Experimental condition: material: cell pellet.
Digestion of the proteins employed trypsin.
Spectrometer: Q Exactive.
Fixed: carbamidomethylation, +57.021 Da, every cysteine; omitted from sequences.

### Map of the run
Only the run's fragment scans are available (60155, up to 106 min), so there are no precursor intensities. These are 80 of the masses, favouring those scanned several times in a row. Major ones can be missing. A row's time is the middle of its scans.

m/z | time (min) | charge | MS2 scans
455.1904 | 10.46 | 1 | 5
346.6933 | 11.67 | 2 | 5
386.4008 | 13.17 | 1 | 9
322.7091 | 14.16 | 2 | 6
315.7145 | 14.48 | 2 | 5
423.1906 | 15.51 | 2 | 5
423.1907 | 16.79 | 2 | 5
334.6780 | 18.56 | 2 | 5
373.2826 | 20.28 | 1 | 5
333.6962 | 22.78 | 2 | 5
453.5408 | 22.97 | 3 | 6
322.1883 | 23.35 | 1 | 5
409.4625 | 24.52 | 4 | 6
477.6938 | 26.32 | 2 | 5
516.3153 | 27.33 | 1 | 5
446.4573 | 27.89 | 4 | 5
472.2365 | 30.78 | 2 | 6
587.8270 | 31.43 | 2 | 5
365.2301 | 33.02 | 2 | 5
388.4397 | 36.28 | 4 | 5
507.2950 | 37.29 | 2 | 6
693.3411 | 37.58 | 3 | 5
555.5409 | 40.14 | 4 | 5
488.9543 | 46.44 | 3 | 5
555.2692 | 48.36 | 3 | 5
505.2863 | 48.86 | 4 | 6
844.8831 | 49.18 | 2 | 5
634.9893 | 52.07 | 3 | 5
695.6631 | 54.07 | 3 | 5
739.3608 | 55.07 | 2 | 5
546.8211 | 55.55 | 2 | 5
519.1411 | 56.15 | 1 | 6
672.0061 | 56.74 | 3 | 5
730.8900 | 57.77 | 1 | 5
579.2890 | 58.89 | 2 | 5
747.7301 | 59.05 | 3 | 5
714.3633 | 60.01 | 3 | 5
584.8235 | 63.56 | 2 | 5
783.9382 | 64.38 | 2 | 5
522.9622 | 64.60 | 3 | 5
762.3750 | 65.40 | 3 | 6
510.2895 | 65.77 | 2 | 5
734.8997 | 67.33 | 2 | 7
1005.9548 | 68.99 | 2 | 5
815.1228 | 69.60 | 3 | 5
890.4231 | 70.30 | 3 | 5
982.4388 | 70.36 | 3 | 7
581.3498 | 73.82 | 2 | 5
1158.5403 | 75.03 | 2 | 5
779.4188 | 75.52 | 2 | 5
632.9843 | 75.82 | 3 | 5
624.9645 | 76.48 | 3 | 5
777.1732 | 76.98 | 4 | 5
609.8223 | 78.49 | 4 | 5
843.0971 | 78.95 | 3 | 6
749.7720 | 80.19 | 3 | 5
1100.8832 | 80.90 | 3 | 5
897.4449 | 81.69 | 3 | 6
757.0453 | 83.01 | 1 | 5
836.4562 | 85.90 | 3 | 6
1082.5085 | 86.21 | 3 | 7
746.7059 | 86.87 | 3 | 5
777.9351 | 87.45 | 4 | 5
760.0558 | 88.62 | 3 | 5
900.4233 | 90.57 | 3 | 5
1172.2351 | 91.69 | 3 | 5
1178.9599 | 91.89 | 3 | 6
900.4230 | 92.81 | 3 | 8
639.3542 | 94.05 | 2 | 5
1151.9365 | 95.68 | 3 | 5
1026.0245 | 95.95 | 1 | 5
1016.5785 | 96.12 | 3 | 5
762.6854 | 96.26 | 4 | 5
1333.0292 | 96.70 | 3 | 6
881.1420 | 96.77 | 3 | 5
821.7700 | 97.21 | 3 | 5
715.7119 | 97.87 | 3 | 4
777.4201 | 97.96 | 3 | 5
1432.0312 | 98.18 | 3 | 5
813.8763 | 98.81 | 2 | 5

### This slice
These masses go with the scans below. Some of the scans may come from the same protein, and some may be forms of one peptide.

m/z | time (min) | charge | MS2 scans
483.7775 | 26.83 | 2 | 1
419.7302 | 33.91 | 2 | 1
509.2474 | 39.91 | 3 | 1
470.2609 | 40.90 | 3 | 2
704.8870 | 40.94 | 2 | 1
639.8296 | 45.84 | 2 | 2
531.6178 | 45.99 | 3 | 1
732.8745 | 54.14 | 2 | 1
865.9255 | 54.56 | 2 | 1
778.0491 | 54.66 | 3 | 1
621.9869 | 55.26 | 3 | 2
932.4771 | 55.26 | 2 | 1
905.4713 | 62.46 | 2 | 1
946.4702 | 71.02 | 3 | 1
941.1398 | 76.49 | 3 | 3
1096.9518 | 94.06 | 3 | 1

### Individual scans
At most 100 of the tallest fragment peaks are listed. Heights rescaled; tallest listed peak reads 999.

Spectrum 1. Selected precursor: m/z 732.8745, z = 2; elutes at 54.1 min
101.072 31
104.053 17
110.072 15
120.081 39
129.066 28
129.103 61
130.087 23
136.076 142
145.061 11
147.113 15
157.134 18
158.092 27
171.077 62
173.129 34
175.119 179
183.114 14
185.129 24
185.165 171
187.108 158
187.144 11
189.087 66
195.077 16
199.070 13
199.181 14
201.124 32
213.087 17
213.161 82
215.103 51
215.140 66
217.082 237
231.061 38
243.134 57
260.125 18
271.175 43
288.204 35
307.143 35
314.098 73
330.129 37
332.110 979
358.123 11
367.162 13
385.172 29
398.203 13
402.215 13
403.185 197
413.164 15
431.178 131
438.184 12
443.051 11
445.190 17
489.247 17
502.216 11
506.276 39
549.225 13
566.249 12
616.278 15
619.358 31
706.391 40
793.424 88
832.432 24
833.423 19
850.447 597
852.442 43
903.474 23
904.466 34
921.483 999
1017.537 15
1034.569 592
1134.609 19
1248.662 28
Best hit: TDDVIAGSSLSMIR
Estimated confidence: firm, 99%
Matched peaks: y1 at 175.119, y2 at 288.204, y4 at 506.276, y5 at 619.358, y6 at 706.391, y7 at 793.424, y8 at 850.447, y9 at 921.483, y10 at 1034.569, y12 at 1248.662, b2 at 217.082, b3 at 332.110, b4 at 431.178, y1-NH3 at 158.092, y2-NH3 at 271.175, y3-NH3 at 402.215, y4-NH3 at 489.247, y8-H2O at 832.432, y8-NH3 at 833.423, y9-H2O at 903.474, y9-NH3 at 904.466, y10-NH3 at 1017.537, b2-H2O at 199.070, b3-H2O at 314.098, b4-H2O at 413.164, a2 at 189.087, a4 at 403.185, internal AG-CO at 101.072, internal AG at 129.066, internal GS at 145.061, internal IA-CO at 157.134, internal SL-CO at 173.129, internal SL-H2O at 183.114, internal IA at 185.129, internal VI-CO at 185.165, internal DV-CO at 187.108, internal SL at 201.124, internal VI at 213.161, internal DV at 215.103, internal DD at 231.061, internal DDV at 330.129, immonium M at 104.053

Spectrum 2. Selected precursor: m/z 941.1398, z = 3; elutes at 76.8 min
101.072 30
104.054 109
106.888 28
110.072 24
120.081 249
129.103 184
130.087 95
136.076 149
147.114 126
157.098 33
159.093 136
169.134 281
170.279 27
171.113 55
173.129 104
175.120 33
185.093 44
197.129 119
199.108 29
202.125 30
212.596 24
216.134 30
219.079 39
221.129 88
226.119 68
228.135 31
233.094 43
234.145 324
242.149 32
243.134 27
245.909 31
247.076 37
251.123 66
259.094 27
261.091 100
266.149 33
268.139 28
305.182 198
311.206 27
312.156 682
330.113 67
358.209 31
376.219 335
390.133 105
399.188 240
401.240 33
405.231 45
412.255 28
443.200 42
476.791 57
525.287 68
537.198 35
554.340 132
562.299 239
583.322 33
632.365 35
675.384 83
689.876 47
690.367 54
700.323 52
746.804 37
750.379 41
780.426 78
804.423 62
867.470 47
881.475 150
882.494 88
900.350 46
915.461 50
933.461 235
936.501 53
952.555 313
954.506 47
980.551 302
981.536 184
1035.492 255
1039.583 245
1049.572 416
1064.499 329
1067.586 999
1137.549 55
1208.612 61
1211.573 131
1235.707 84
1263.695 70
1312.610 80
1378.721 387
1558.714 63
Best hit: LGVQRPETVSPVDMTFMEELWAASK
Estimated confidence: firm, 99%
Matched peaks: y1 at 147.114, y2 at 234.145, y3 at 305.182, y4 at 376.219, y5 at 562.299, y6 at 675.384, y7 at 804.423, y8 at 933.461, y9 at 1064.499, y10 at 1211.573, y11 at 1312.610, y13 at 1558.714, b2 at 171.113, b5 at 554.340, b7 at 780.426, b8 at 881.475, b9 at 980.551, b10 at 1067.586, b12 at 1263.695, b12(2+) at 632.365, b13 at 1378.721, b13(2+) at 689.876, y1-H2O at 129.103, y1-NH3 at 130.087, y2-H2O at 216.134, y4-H2O at 358.209, y8-H2O at 915.461, b10-H2O at 1049.572, b10-H2O(2+) at 525.287, a9 at 952.555, a10 at 1039.583, a12 at 1235.707, internal GV at 157.098, internal PV-CO at 169.134, internal SP at 185.093, internal PV at 197.129, internal DM-CO at 219.079, internal VQ at 228.135, internal MT at 233.094, internal EL at 243.134, internal DM at 247.076, internal EE at 259.094, internal ME at 261.091, internal PVD at 312.156, internal MEE at 390.133, internal SPVD at 399.188, internal FMEE at 537.198, immonium Q at 101.072, immonium M at 104.054, immonium F at 120.081, immonium W at 159.093

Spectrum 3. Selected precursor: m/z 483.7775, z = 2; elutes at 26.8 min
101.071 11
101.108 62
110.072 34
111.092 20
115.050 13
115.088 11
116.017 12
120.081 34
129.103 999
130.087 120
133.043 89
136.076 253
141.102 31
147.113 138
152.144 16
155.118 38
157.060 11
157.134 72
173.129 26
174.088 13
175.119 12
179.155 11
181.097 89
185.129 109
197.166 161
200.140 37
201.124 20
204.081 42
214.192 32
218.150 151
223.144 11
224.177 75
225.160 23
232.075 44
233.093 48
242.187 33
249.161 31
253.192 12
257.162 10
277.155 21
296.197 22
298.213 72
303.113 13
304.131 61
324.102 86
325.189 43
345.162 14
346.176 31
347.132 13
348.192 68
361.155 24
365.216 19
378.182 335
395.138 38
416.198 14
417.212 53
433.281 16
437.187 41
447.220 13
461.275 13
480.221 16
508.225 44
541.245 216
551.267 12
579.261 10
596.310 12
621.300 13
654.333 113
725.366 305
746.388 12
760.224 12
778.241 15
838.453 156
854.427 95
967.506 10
Best hit: KLALYCAK
Estimated confidence: firm, 99%
Matched peaks: y1 at 147.113, y2 at 218.150, y3 at 378.182, y4 at 541.245, y5 at 654.333, y6 at 725.366, y7 at 838.453, b2 at 242.187, y1-H2O at 129.103, y1-NH3 at 130.087, y2-H2O at 200.140, y2-NH3 at 201.124, y3-NH3 at 361.155, b2-H2O at 224.177, b2-NH3 at 225.160, b3-NH3 at 296.197, a1 at 101.108, a2 at 214.192, internal LA-CO at 157.134, internal LA at 185.129, internal CA-CO at 204.081, internal CA at 232.075, internal LY-CO at 249.161, internal LY at 277.155, internal LAL at 298.213, internal YC at 324.102, internal ALY at 348.192, internal YCA at 395.138, internal LYC at 437.187, internal LALY at 461.275, internal ALYC at 508.225, immonium C(cam) at 133.043, immonium Y at 136.076

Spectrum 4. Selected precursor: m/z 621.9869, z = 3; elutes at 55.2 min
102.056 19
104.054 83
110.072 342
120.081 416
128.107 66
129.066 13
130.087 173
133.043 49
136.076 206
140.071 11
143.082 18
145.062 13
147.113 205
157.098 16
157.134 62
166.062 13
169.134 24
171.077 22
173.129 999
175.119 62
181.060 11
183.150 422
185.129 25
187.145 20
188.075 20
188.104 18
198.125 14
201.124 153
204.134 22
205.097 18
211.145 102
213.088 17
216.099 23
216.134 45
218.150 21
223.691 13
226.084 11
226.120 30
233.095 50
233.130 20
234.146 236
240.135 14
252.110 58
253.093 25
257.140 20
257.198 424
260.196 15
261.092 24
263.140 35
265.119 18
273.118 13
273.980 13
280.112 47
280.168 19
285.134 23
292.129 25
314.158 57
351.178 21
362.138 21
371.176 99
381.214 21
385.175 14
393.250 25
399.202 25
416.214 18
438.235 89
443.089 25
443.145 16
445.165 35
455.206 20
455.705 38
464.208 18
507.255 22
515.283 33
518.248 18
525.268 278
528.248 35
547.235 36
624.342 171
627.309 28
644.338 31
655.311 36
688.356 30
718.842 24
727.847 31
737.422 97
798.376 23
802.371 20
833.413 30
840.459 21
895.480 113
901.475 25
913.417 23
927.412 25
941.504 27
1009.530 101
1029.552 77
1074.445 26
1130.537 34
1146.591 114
Best hit: SLPICFHNGTIVSGFSK
Estimated confidence: firm, 99%
Matched peaks: y1 at 147.113, y2 at 234.146, y3 at 381.214, y4 at 438.235, y5 at 525.268, y5(2+) at 263.140, y6 at 624.342, y7 at 737.422, y10 at 1009.530, y11 at 1146.591, b2 at 201.124, y1-NH3 at 130.087, y2-H2O at 216.134, y5-H2O at 507.255, y13-NH3(2+) at 718.842, b3-H2O at 280.168, b4-H2O at 393.250, a2 at 173.129, internal SG at 145.062, internal LP-CO at 183.150, internal GF at 205.097, internal LP at 211.145, internal HN at 252.110, internal FH-CO at 257.140, internal NGT at 273.118, internal FH at 285.134, internal SGF at 292.129, internal PIC at 371.176, internal CFH at 445.165, internal PICF at 518.248, immonium H at 110.072, immonium F at 120.081, immonium C(cam) at 133.043

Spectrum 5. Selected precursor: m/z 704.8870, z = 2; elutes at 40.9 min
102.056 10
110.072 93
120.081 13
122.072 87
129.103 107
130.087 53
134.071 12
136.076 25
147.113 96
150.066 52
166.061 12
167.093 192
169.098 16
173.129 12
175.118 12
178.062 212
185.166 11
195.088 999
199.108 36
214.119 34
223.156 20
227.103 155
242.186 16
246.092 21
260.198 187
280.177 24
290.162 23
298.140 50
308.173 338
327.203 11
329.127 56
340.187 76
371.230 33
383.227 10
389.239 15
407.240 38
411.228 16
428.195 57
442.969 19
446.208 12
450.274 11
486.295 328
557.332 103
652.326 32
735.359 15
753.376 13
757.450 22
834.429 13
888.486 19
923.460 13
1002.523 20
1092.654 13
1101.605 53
Best hit: GHIVNMTVAPELK
Estimated confidence: firm, 99%
Matched peaks: y1 at 147.113, y2 at 260.198, y3 at 389.239, y4 at 486.295, y5 at 557.332, y7 at 757.450, y8 at 888.486, y9 at 1002.523, y10 at 1101.605, b2 at 195.088, b3 at 308.173, b4 at 407.240, b6 at 652.326, b7 at 753.376, y1-H2O at 129.103, y1-NH3 at 130.087, y2-H2O at 242.186, y3-H2O at 371.230, b3-H2O at 290.162, b7-H2O at 735.359, b8-H2O at 834.429, a2 at 167.093, a3 at 280.177, internal AP at 169.098, internal PE-CO at 199.108, internal VN at 214.119, internal PE at 227.103, internal NM at 246.092, internal APE at 298.140, internal IVN at 327.203, internal PEL at 340.187, internal APEL at 411.228, internal VNMT at 446.208, immonium E at 102.056, immonium H at 110.072

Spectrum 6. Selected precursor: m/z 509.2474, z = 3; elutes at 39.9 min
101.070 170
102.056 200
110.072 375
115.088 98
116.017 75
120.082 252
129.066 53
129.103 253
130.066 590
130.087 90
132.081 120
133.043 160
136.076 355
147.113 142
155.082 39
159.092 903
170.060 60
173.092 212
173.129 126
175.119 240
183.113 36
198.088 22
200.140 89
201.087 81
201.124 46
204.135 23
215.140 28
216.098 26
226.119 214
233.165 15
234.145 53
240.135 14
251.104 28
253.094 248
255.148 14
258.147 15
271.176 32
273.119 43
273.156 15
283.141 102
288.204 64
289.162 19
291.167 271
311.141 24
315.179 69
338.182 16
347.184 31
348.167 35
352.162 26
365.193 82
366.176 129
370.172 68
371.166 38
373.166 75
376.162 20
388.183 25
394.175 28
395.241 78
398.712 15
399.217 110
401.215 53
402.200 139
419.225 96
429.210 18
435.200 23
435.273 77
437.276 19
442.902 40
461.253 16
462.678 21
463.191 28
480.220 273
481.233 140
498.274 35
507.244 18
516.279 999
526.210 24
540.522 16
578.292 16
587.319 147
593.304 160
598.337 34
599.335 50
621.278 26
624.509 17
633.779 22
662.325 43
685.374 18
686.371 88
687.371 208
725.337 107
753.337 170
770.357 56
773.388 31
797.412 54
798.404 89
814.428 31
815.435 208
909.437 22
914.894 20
Best hit: NIHDLCWAPQGSK
Estimated confidence: firm, 99%
Matched peaks: y1 at 147.113, y2 at 234.145, y3 at 291.167, y4 at 419.225, y5 at 516.279, y6 at 587.319, y7 at 773.388, b3 at 365.193, b4 at 480.220, b5 at 593.304, b6 at 753.337, y1-H2O at 129.103, y1-NH3 at 130.087, y3-H2O at 273.156, y4-H2O at 401.215, y4-NH3 at 402.200, b3-H2O at 347.184, b3-NH3 at 348.167, b4-NH3 at 463.191, a2 at 200.140, a6 at 725.337, internal PQ at 226.119, internal HD at 253.094, internal QGS at 273.119, internal PQG at 283.141, internal IHD at 366.176, internal PQGS at 370.172, internal HDLC at 526.210, immonium Q at 101.070, immonium H at 110.072, immonium C(cam) at 133.043, immonium W at 159.092

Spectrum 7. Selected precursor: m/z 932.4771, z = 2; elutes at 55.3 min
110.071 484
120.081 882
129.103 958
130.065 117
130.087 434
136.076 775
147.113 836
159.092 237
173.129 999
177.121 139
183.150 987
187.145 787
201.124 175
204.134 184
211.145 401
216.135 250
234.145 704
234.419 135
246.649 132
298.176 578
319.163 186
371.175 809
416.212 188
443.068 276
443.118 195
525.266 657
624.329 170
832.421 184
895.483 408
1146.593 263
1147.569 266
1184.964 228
Same neutral mass as scan 4, at another charge and at about the same time. Shared peaks include that scan's b2, y1, y2, y5, y6 and y11.
Best hit: SLPICFHNGTIVSGFSK
Estimated confidence: firm, 99%
Matched peaks: y1 at 147.113, y2 at 234.145, y5 at 525.266, y6 at 624.329, y9 at 895.483, y11 at 1146.593, y15(2+) at 832.421, b2 at 201.124, b3 at 298.176, y1-H2O at 129.103, y1-NH3 at 130.087, y2-H2O at 216.135, a2 at 173.129, internal LP-CO at 183.150, internal LP at 211.145, internal PIC at 371.175, immonium H at 110.071, immonium F at 120.081

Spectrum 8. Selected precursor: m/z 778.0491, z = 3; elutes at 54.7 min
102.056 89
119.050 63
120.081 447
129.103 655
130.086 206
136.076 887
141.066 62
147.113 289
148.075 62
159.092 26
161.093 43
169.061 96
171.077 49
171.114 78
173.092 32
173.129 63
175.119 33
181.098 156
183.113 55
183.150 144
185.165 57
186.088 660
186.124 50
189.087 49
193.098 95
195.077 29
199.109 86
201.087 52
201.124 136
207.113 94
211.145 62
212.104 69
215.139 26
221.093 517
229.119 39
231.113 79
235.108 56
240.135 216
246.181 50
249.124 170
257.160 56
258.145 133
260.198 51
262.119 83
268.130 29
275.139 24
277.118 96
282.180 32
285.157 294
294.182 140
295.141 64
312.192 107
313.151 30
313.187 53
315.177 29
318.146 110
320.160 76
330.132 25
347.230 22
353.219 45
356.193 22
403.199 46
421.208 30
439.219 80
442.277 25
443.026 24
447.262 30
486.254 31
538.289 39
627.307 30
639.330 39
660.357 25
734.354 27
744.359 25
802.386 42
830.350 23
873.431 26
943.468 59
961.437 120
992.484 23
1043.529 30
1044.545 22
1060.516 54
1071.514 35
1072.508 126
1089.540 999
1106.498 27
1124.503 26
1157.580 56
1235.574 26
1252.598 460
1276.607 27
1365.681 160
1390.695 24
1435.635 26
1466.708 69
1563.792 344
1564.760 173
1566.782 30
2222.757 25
Best hit: YGVTSFNPTLYPSERDNMLK
Estimated confidence: firm, 99%
Matched peaks: y1 at 147.113, y2 at 260.198, y8 at 992.484, y9 at 1089.540, y10 at 1252.598, y11 at 1365.681, y13 at 1563.792, b2 at 221.093, b3 at 320.160, b4 at 421.208, y1-H2O at 129.103, y1-NH3 at 130.086, y9-H2O at 1071.514, y9-NH3 at 1072.508, y10-NH3 at 1235.574, b4-H2O at 403.199, a2 at 193.098, internal TS-CO at 161.093, internal TS-H2O at 171.077, internal PT-CO at 171.114, internal VT-CO at 173.129, internal PT-H2O at 181.098, internal VT-H2O at 183.113, internal TS at 189.087, internal PT at 199.109, internal VT at 201.124, internal SF-CO at 207.113, internal NP at 212.104, internal TL at 215.139, internal SF at 235.108, internal GVT-H2O at 240.135, internal GVT at 258.145, internal FN at 262.119, internal PTL-H2O at 294.182, internal NPT-H2O at 295.141, internal PTL at 312.192, internal NPT at 313.151, immonium E at 102.056, immonium F at 120.081, immonium Y at 136.076
Probably mixed in: ANVINGLAYTVYEK/2 at m/z 777.91, with b2 at 186.088, b3 at 285.157, y3 at 439.219, y4 at 538.289, y7 at 873.431, y10 at 1157.580

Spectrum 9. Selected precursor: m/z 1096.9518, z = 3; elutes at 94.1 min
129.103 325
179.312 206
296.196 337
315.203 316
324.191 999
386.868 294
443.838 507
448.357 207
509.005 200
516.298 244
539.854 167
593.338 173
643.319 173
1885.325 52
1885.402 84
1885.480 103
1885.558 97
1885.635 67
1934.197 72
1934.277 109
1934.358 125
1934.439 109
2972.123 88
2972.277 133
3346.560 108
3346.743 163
Best hit: not identified

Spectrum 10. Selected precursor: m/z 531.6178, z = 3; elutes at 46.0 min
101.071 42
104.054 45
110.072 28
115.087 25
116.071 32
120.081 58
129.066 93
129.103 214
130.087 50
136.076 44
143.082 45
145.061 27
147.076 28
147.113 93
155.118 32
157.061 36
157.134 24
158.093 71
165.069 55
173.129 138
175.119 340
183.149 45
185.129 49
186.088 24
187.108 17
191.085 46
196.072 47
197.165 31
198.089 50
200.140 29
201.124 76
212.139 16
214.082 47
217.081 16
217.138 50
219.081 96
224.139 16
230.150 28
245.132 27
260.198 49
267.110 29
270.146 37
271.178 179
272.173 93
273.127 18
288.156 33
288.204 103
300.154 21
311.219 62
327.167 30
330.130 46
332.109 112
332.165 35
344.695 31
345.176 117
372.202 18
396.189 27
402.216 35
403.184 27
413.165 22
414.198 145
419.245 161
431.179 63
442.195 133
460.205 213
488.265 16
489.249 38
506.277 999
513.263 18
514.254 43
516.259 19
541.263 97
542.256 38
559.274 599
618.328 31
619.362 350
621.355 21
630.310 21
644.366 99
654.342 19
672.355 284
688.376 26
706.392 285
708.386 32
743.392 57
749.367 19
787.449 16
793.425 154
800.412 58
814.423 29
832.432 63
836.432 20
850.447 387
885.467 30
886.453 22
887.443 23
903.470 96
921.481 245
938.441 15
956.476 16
Against scan 1, the neutral mass is about 128.10 Da heavier. Recurring here: scan 1's y1, y2, y4, y5, y6, y7, y8 and y9. Moved by the same mass: that scan's b2 to 345.176 (b3 here), b3 to 460.205 (b4 here), b4 to 559.274 (b5 here).
Best hit: KTDDVIAGSSLSMIR
Estimated confidence: firm, 99%
Matched peaks: y1 at 175.119, y2 at 288.204, y3 at 419.245, y4 at 506.277, y5 at 619.362, y6 at 706.392, y7 at 793.425, y8 at 850.447, y9 at 921.481, b2 at 230.150, b3 at 345.176, b4 at 460.205, b5 at 559.274, b6 at 672.355, b7 at 743.392, b7(2+) at 372.202, b8 at 800.412, b9 at 887.443, y1-NH3 at 158.093, y2-NH3 at 271.178, y3-NH3 at 402.216, y4-H2O at 488.265, y4-NH3 at 489.249, y4-NH3(2+) at 245.132, y6-H2O at 688.376, y6-H2O(2+) at 344.695, y8-H2O at 832.432, y9-H2O at 903.470, b2-H2O at 212.139, b3-H2O at 327.167, b4-H2O at 442.195, b5-H2O at 541.263, b6-H2O at 654.342, b10-H2O at 956.476, a6 at 644.366, internal AG-CO at 101.071, internal AG at 129.066, internal GS at 145.061, internal IA-CO at 157.134, internal SL-CO at 173.129, internal IA at 185.129, internal SM-CO at 191.085, internal SL at 201.124, internal TD at 217.081, internal SM at 219.081, internal SSL-H2O at 270.146, internal SSL at 288.156, internal DDV at 330.130, internal TDD at 332.109, internal LSM at 332.165, internal TDDV at 431.179, immonium M at 104.054

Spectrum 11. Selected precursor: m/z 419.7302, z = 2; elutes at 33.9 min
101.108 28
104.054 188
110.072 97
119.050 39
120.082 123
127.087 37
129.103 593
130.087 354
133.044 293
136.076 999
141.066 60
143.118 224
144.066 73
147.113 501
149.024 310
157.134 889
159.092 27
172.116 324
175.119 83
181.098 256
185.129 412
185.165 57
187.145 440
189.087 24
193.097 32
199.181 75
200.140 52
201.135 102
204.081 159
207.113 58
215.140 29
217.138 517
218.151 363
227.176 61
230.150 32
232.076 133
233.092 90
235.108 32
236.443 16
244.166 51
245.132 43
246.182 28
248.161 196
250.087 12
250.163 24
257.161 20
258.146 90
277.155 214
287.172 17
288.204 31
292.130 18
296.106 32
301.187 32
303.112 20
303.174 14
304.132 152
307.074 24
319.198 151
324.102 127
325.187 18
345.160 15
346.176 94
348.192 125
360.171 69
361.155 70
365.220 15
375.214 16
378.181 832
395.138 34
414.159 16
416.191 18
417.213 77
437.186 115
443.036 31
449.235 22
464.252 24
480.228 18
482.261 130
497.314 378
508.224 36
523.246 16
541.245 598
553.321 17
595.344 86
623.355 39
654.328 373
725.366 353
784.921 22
Relative to scan 3, the neutral mass is about 128.09 Da lighter. The peaks in common include scan 3's y1, y2, y3, y4, y5 and y6.
Best hit: LALYCAK
Estimated confidence: firm, 99%
Matched peaks: y1 at 147.113, y2 at 218.151, y3 at 378.181, y4 at 541.245, y5 at 654.328, y6 at 725.366, b2 at 185.129, y1-H2O at 129.103, y1-NH3 at 130.087, y2-H2O at 200.140, y3-H2O at 360.171, y3-NH3 at 361.155, a2 at 157.134, internal CA-CO at 204.081, internal CA at 232.076, internal LY at 277.155, internal YC-CO at 296.106, internal YC at 324.102, internal ALY at 348.192, internal YCA at 395.138, internal LYC at 437.186, internal ALYC at 508.224, immonium K at 101.108, immonium C(cam) at 133.044, immonium Y at 136.076

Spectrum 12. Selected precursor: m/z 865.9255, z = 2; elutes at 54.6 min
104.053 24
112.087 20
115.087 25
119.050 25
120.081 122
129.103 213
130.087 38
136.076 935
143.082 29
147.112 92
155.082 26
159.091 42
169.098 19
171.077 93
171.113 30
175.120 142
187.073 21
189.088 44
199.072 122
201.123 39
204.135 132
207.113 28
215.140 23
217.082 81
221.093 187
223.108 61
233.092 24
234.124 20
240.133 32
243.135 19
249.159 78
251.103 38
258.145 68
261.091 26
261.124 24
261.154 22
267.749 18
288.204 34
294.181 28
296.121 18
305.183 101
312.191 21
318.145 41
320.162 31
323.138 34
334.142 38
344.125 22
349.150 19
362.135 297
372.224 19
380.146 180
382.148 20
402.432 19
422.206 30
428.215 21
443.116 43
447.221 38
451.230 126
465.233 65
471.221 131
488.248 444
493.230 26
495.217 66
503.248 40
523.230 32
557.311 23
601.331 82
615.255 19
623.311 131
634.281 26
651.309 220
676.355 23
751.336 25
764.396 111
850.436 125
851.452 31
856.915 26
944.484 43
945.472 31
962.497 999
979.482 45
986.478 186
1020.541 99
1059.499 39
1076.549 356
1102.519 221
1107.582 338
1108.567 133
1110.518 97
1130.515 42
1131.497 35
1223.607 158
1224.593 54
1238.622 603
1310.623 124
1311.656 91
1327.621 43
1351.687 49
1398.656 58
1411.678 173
Compared with scan 8, this peptide measures about 601.29 Da lighter. Shared peaks include scan 8's b2 and b3. Moved by the same mass: that scan's y9 to 488.248 (y4 here), y10 to 651.309 (y5 here), y11 to 764.396 (y6 here), y13 to 962.497 (y8 here).
Best hit: YGVTSFNPTLYPSER
Estimated confidence: firm, 99%
Matched peaks: y1 at 175.120, y4 at 488.248, y5 at 651.309, y6 at 764.396, y8 at 962.497, y9 at 1076.549, y10 at 1223.607, y11 at 1310.623, y12 at 1411.678, b2 at 221.093, b3 at 320.162, y4-NH3 at 471.221, y5-NH3 at 634.281, y8-H2O at 944.484, y8-NH3 at 945.472, y9-NH3 at 1059.499, b7-H2O at 751.336, p-H2O(2+) at 856.915, internal TS-H2O at 171.077, internal TS at 189.088, internal SE-H2O at 199.072, internal VT at 201.123, internal TL at 215.140, internal SE at 217.082, internal GVT-H2O at 240.133, internal GVT at 258.145, internal YP at 261.124, internal PTL-H2O at 294.181, internal PTL at 312.191, internal SFN at 349.150, immonium R-NH3 at 112.087, immonium F at 120.081, immonium Y at 136.076

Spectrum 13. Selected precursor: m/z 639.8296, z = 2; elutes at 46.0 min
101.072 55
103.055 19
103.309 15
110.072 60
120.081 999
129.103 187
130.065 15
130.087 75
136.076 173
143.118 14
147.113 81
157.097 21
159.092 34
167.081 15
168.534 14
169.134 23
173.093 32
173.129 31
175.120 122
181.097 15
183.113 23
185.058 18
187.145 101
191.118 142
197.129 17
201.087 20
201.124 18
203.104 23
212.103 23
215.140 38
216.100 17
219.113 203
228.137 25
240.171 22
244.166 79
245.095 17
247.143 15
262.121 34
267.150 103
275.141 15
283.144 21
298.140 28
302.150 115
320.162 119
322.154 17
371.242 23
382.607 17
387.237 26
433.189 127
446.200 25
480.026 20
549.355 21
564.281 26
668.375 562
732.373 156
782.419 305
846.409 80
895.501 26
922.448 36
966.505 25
Best hit: FATINPAEIM(ox)R
Estimated confidence: firm, 99%
Matched peaks: y1 at 175.120, y2 at 322.154, y4 at 564.281, y6 at 732.373, y7 at 846.409, b2 at 219.113, b3 at 320.162, y3-CH4SO at 371.242, y6-CH4SO at 668.375, y7-CH4SO at 782.419, y8-CH4SO at 895.501, b3-H2O at 302.150, a2 at 191.118, internal AT at 173.093, internal TI-CO at 187.145, internal TI-H2O at 197.129, internal AE at 201.087, internal NP at 212.103, internal TI at 215.140, internal IN at 228.137, internal PAE at 298.140, immonium F at 120.081

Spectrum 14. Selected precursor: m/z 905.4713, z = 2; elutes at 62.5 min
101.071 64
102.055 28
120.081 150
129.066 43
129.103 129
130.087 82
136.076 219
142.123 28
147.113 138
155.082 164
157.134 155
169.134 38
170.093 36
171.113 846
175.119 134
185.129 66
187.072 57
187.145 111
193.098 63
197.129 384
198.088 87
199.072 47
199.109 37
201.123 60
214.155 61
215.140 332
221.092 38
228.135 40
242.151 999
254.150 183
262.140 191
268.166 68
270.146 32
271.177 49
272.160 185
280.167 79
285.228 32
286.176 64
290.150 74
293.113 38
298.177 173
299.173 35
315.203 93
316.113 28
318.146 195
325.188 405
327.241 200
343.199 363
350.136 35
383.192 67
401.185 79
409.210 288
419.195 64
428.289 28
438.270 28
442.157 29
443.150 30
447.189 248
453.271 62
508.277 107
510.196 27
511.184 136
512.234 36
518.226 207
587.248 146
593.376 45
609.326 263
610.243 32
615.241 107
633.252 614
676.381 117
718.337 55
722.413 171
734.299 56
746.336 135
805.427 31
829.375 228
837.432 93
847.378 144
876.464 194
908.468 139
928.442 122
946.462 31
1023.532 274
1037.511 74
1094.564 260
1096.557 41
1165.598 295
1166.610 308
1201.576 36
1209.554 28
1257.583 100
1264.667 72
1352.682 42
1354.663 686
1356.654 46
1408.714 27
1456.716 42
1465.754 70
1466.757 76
Best hit: LGAITPGYEADITVFDK
Estimated confidence: tentative, 55%
Alternative assignments: LGATIPGYEADITVFDK (tentative, 40%)
Matched peaks under the best match: y1 at 147.113, y2 at 262.140, y3 at 409.210, y4 at 508.277, y5 at 609.326, y6 at 722.413, y7 at 837.432, y8 at 908.468, y9 at 1037.511, y11 at 1257.583, y12 at 1354.663, b2 at 171.113, b3 at 242.151, y1-H2O at 129.103, y1-NH3 at 130.087, b5-H2O at 438.270, a3 at 214.155, internal AIT-H2O at 268.166, internal AIT at 286.176, internal EAD at 316.113, internal PGY at 318.146, internal GAIT at 343.199, internal GYE at 350.136, internal TPGY at 419.195, internal PGYE at 447.189, internal PGYEA at 518.226, internal PGYEAD at 633.252, immonium E at 102.055, immonium F at 120.081, immonium Y at 136.076
Probably mixed in: QSEGGSVAAFAEGVTMIR/2 at m/z 905.45, with y1 at 175.119, y6 at 676.381, y7 at 805.427, y8 at 876.464, y9 at 1023.532, y10 at 1094.564, y11 at 1165.598, y12 at 1264.667, y15 at 1465.754

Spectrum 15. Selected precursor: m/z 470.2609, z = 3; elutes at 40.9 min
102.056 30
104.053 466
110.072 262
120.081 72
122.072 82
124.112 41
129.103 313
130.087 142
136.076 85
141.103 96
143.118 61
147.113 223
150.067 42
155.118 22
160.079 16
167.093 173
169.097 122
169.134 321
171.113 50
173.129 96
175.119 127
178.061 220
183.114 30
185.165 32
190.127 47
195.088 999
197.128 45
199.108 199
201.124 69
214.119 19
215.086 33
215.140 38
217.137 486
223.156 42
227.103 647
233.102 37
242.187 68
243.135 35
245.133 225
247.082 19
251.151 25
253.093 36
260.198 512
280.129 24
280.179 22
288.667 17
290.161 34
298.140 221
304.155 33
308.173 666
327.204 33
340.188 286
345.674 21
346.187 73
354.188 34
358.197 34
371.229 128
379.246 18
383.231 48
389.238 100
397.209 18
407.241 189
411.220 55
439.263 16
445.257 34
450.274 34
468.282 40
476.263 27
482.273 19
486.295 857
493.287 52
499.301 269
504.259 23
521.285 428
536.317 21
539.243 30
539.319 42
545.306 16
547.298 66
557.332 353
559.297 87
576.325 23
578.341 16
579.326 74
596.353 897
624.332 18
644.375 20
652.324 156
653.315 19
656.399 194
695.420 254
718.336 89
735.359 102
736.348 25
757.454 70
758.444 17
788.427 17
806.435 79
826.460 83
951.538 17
The same neutral mass as scan 5, at another charge and at about the same time. Recurring here: that scan's b4, b6, y1, y2, y3, y4, y5 and y7.
Best hit: GHIVNMTVAPELK
Estimated confidence: firm, 99%
Matched peaks: y1 at 147.113, y2 at 260.198, y3 at 389.238, y4 at 486.295, y5 at 557.332, y6 at 656.399, y7 at 757.454, b2 at 195.088, b3 at 308.173, b4 at 407.241, b5 at 521.285, b6 at 652.324, y1-H2O at 129.103, y1-NH3 at 130.087, y2-H2O at 242.187, y3-H2O at 371.229, y4-H2O at 468.282, y5-H2O at 539.319, b3-H2O at 290.161, b5-NH3 at 504.259, b7-H2O at 735.359, b7-NH3 at 736.348, a2 at 167.093, a3 at 280.179, a4 at 379.246, a5 at 493.287, a6 at 624.332, internal AP-CO at 141.103, internal VA-CO at 143.118, internal AP at 169.097, internal VA at 171.113, internal TV-CO at 173.129, internal TV-H2O at 183.114, internal PE-CO at 199.108, internal TV at 201.124, internal VN at 214.119, internal EL-CO at 215.140, internal HI-CO at 223.156, internal PE at 227.103, internal EL at 243.135, internal HI at 251.151, internal APE-H2O at 280.129, internal APE at 298.140, internal IVN at 327.204, internal PEL at 340.188, internal VAPE at 397.209, immonium E at 102.056, immonium M at 104.053, immonium H at 110.072
Probably mixed in: IMVPPNIR/2 at m/z 470.28, with y1 at 175.119, b2 at 245.133, y4 at 499.301, y5 at 596.353, y6 at 695.420, y7 at 826.460

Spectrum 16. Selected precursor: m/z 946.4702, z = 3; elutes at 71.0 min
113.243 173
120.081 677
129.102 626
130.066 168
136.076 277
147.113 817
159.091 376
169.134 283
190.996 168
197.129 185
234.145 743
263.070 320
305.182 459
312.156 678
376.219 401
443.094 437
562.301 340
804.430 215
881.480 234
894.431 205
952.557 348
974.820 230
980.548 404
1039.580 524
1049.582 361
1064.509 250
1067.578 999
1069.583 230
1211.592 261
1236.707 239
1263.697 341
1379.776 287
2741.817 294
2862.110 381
Against scan 2, the neutral mass is about 15.99 Da heavier. Recurring here: that scan's y1, y2, y3, y4, y5, y7, y9 and y10.
Best hit: LGVQRPETVSPVDM(ox)TFMEELWAASK
Estimated confidence: firm, 98%
Matched peaks: y1 at 147.113, y2 at 234.145, y3 at 305.182, y4 at 376.219, y5 at 562.301, y7 at 804.430, y9 at 1064.509, y10 at 1211.592, b8 at 881.480, b9 at 980.548, b10 at 1067.578, b12 at 1263.697, y1-H2O at 129.102, b10-H2O at 1049.582, a9 at 952.557, internal PV-CO at 169.134, internal PV at 197.129, internal DM(ox) at 263.070, internal PVD at 312.156, immonium F at 120.081, immonium W at 159.091

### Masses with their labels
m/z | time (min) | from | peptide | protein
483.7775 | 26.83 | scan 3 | KLALYCAK | nagA
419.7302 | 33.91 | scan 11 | LALYCAK | nagA
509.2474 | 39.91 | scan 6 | NIHDLCWAPQGSK | Hydrolase, NUDIX family (A0A0B7GRM3)
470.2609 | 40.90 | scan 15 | GHIVNMTVAPELK | nagA
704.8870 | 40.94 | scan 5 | GHIVNMTVAPELK | nagA
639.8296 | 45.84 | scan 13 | FATINPAEIM(ox)R | nagA
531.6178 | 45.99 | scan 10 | KTDDVIAGSSLSMIR | nagA
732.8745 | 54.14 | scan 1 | TDDVIAGSSLSMIR | nagA
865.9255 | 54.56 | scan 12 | YGVTSFNPTLYPSER | nagA
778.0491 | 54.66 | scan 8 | YGVTSFNPTLYPSERDNMLK | nagA
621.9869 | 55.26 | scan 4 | SLPICFHNGTIVSGFSK | nagA
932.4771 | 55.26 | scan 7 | SLPICFHNGTIVSGFSK | nagA
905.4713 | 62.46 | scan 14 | LGAITPGYEADITVFDK (uncertain) | nagA, if the peptide is right
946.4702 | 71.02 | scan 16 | LGVQRPETVSPVDM(ox)TFMEELWAASK | nagA
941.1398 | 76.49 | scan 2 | LGVQRPETVSPVDMTFMEELWAASK | nagA
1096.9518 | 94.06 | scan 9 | unlabelled | -

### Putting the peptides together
- Scans 1, 2, 3, 4, 5, 7, 8, 10, 11, 12, 13, 15 and 16: 10 peptides of N-acetylglucosamine-6-phosphate deacetylase (nagA, A0A0B7H168, Treponema phagedenis). These scans cover residues 2-18, 94-113, 145-182, 186-193, 310-324 and 342-352 of its 390 residues. Scan 14 may belong here too.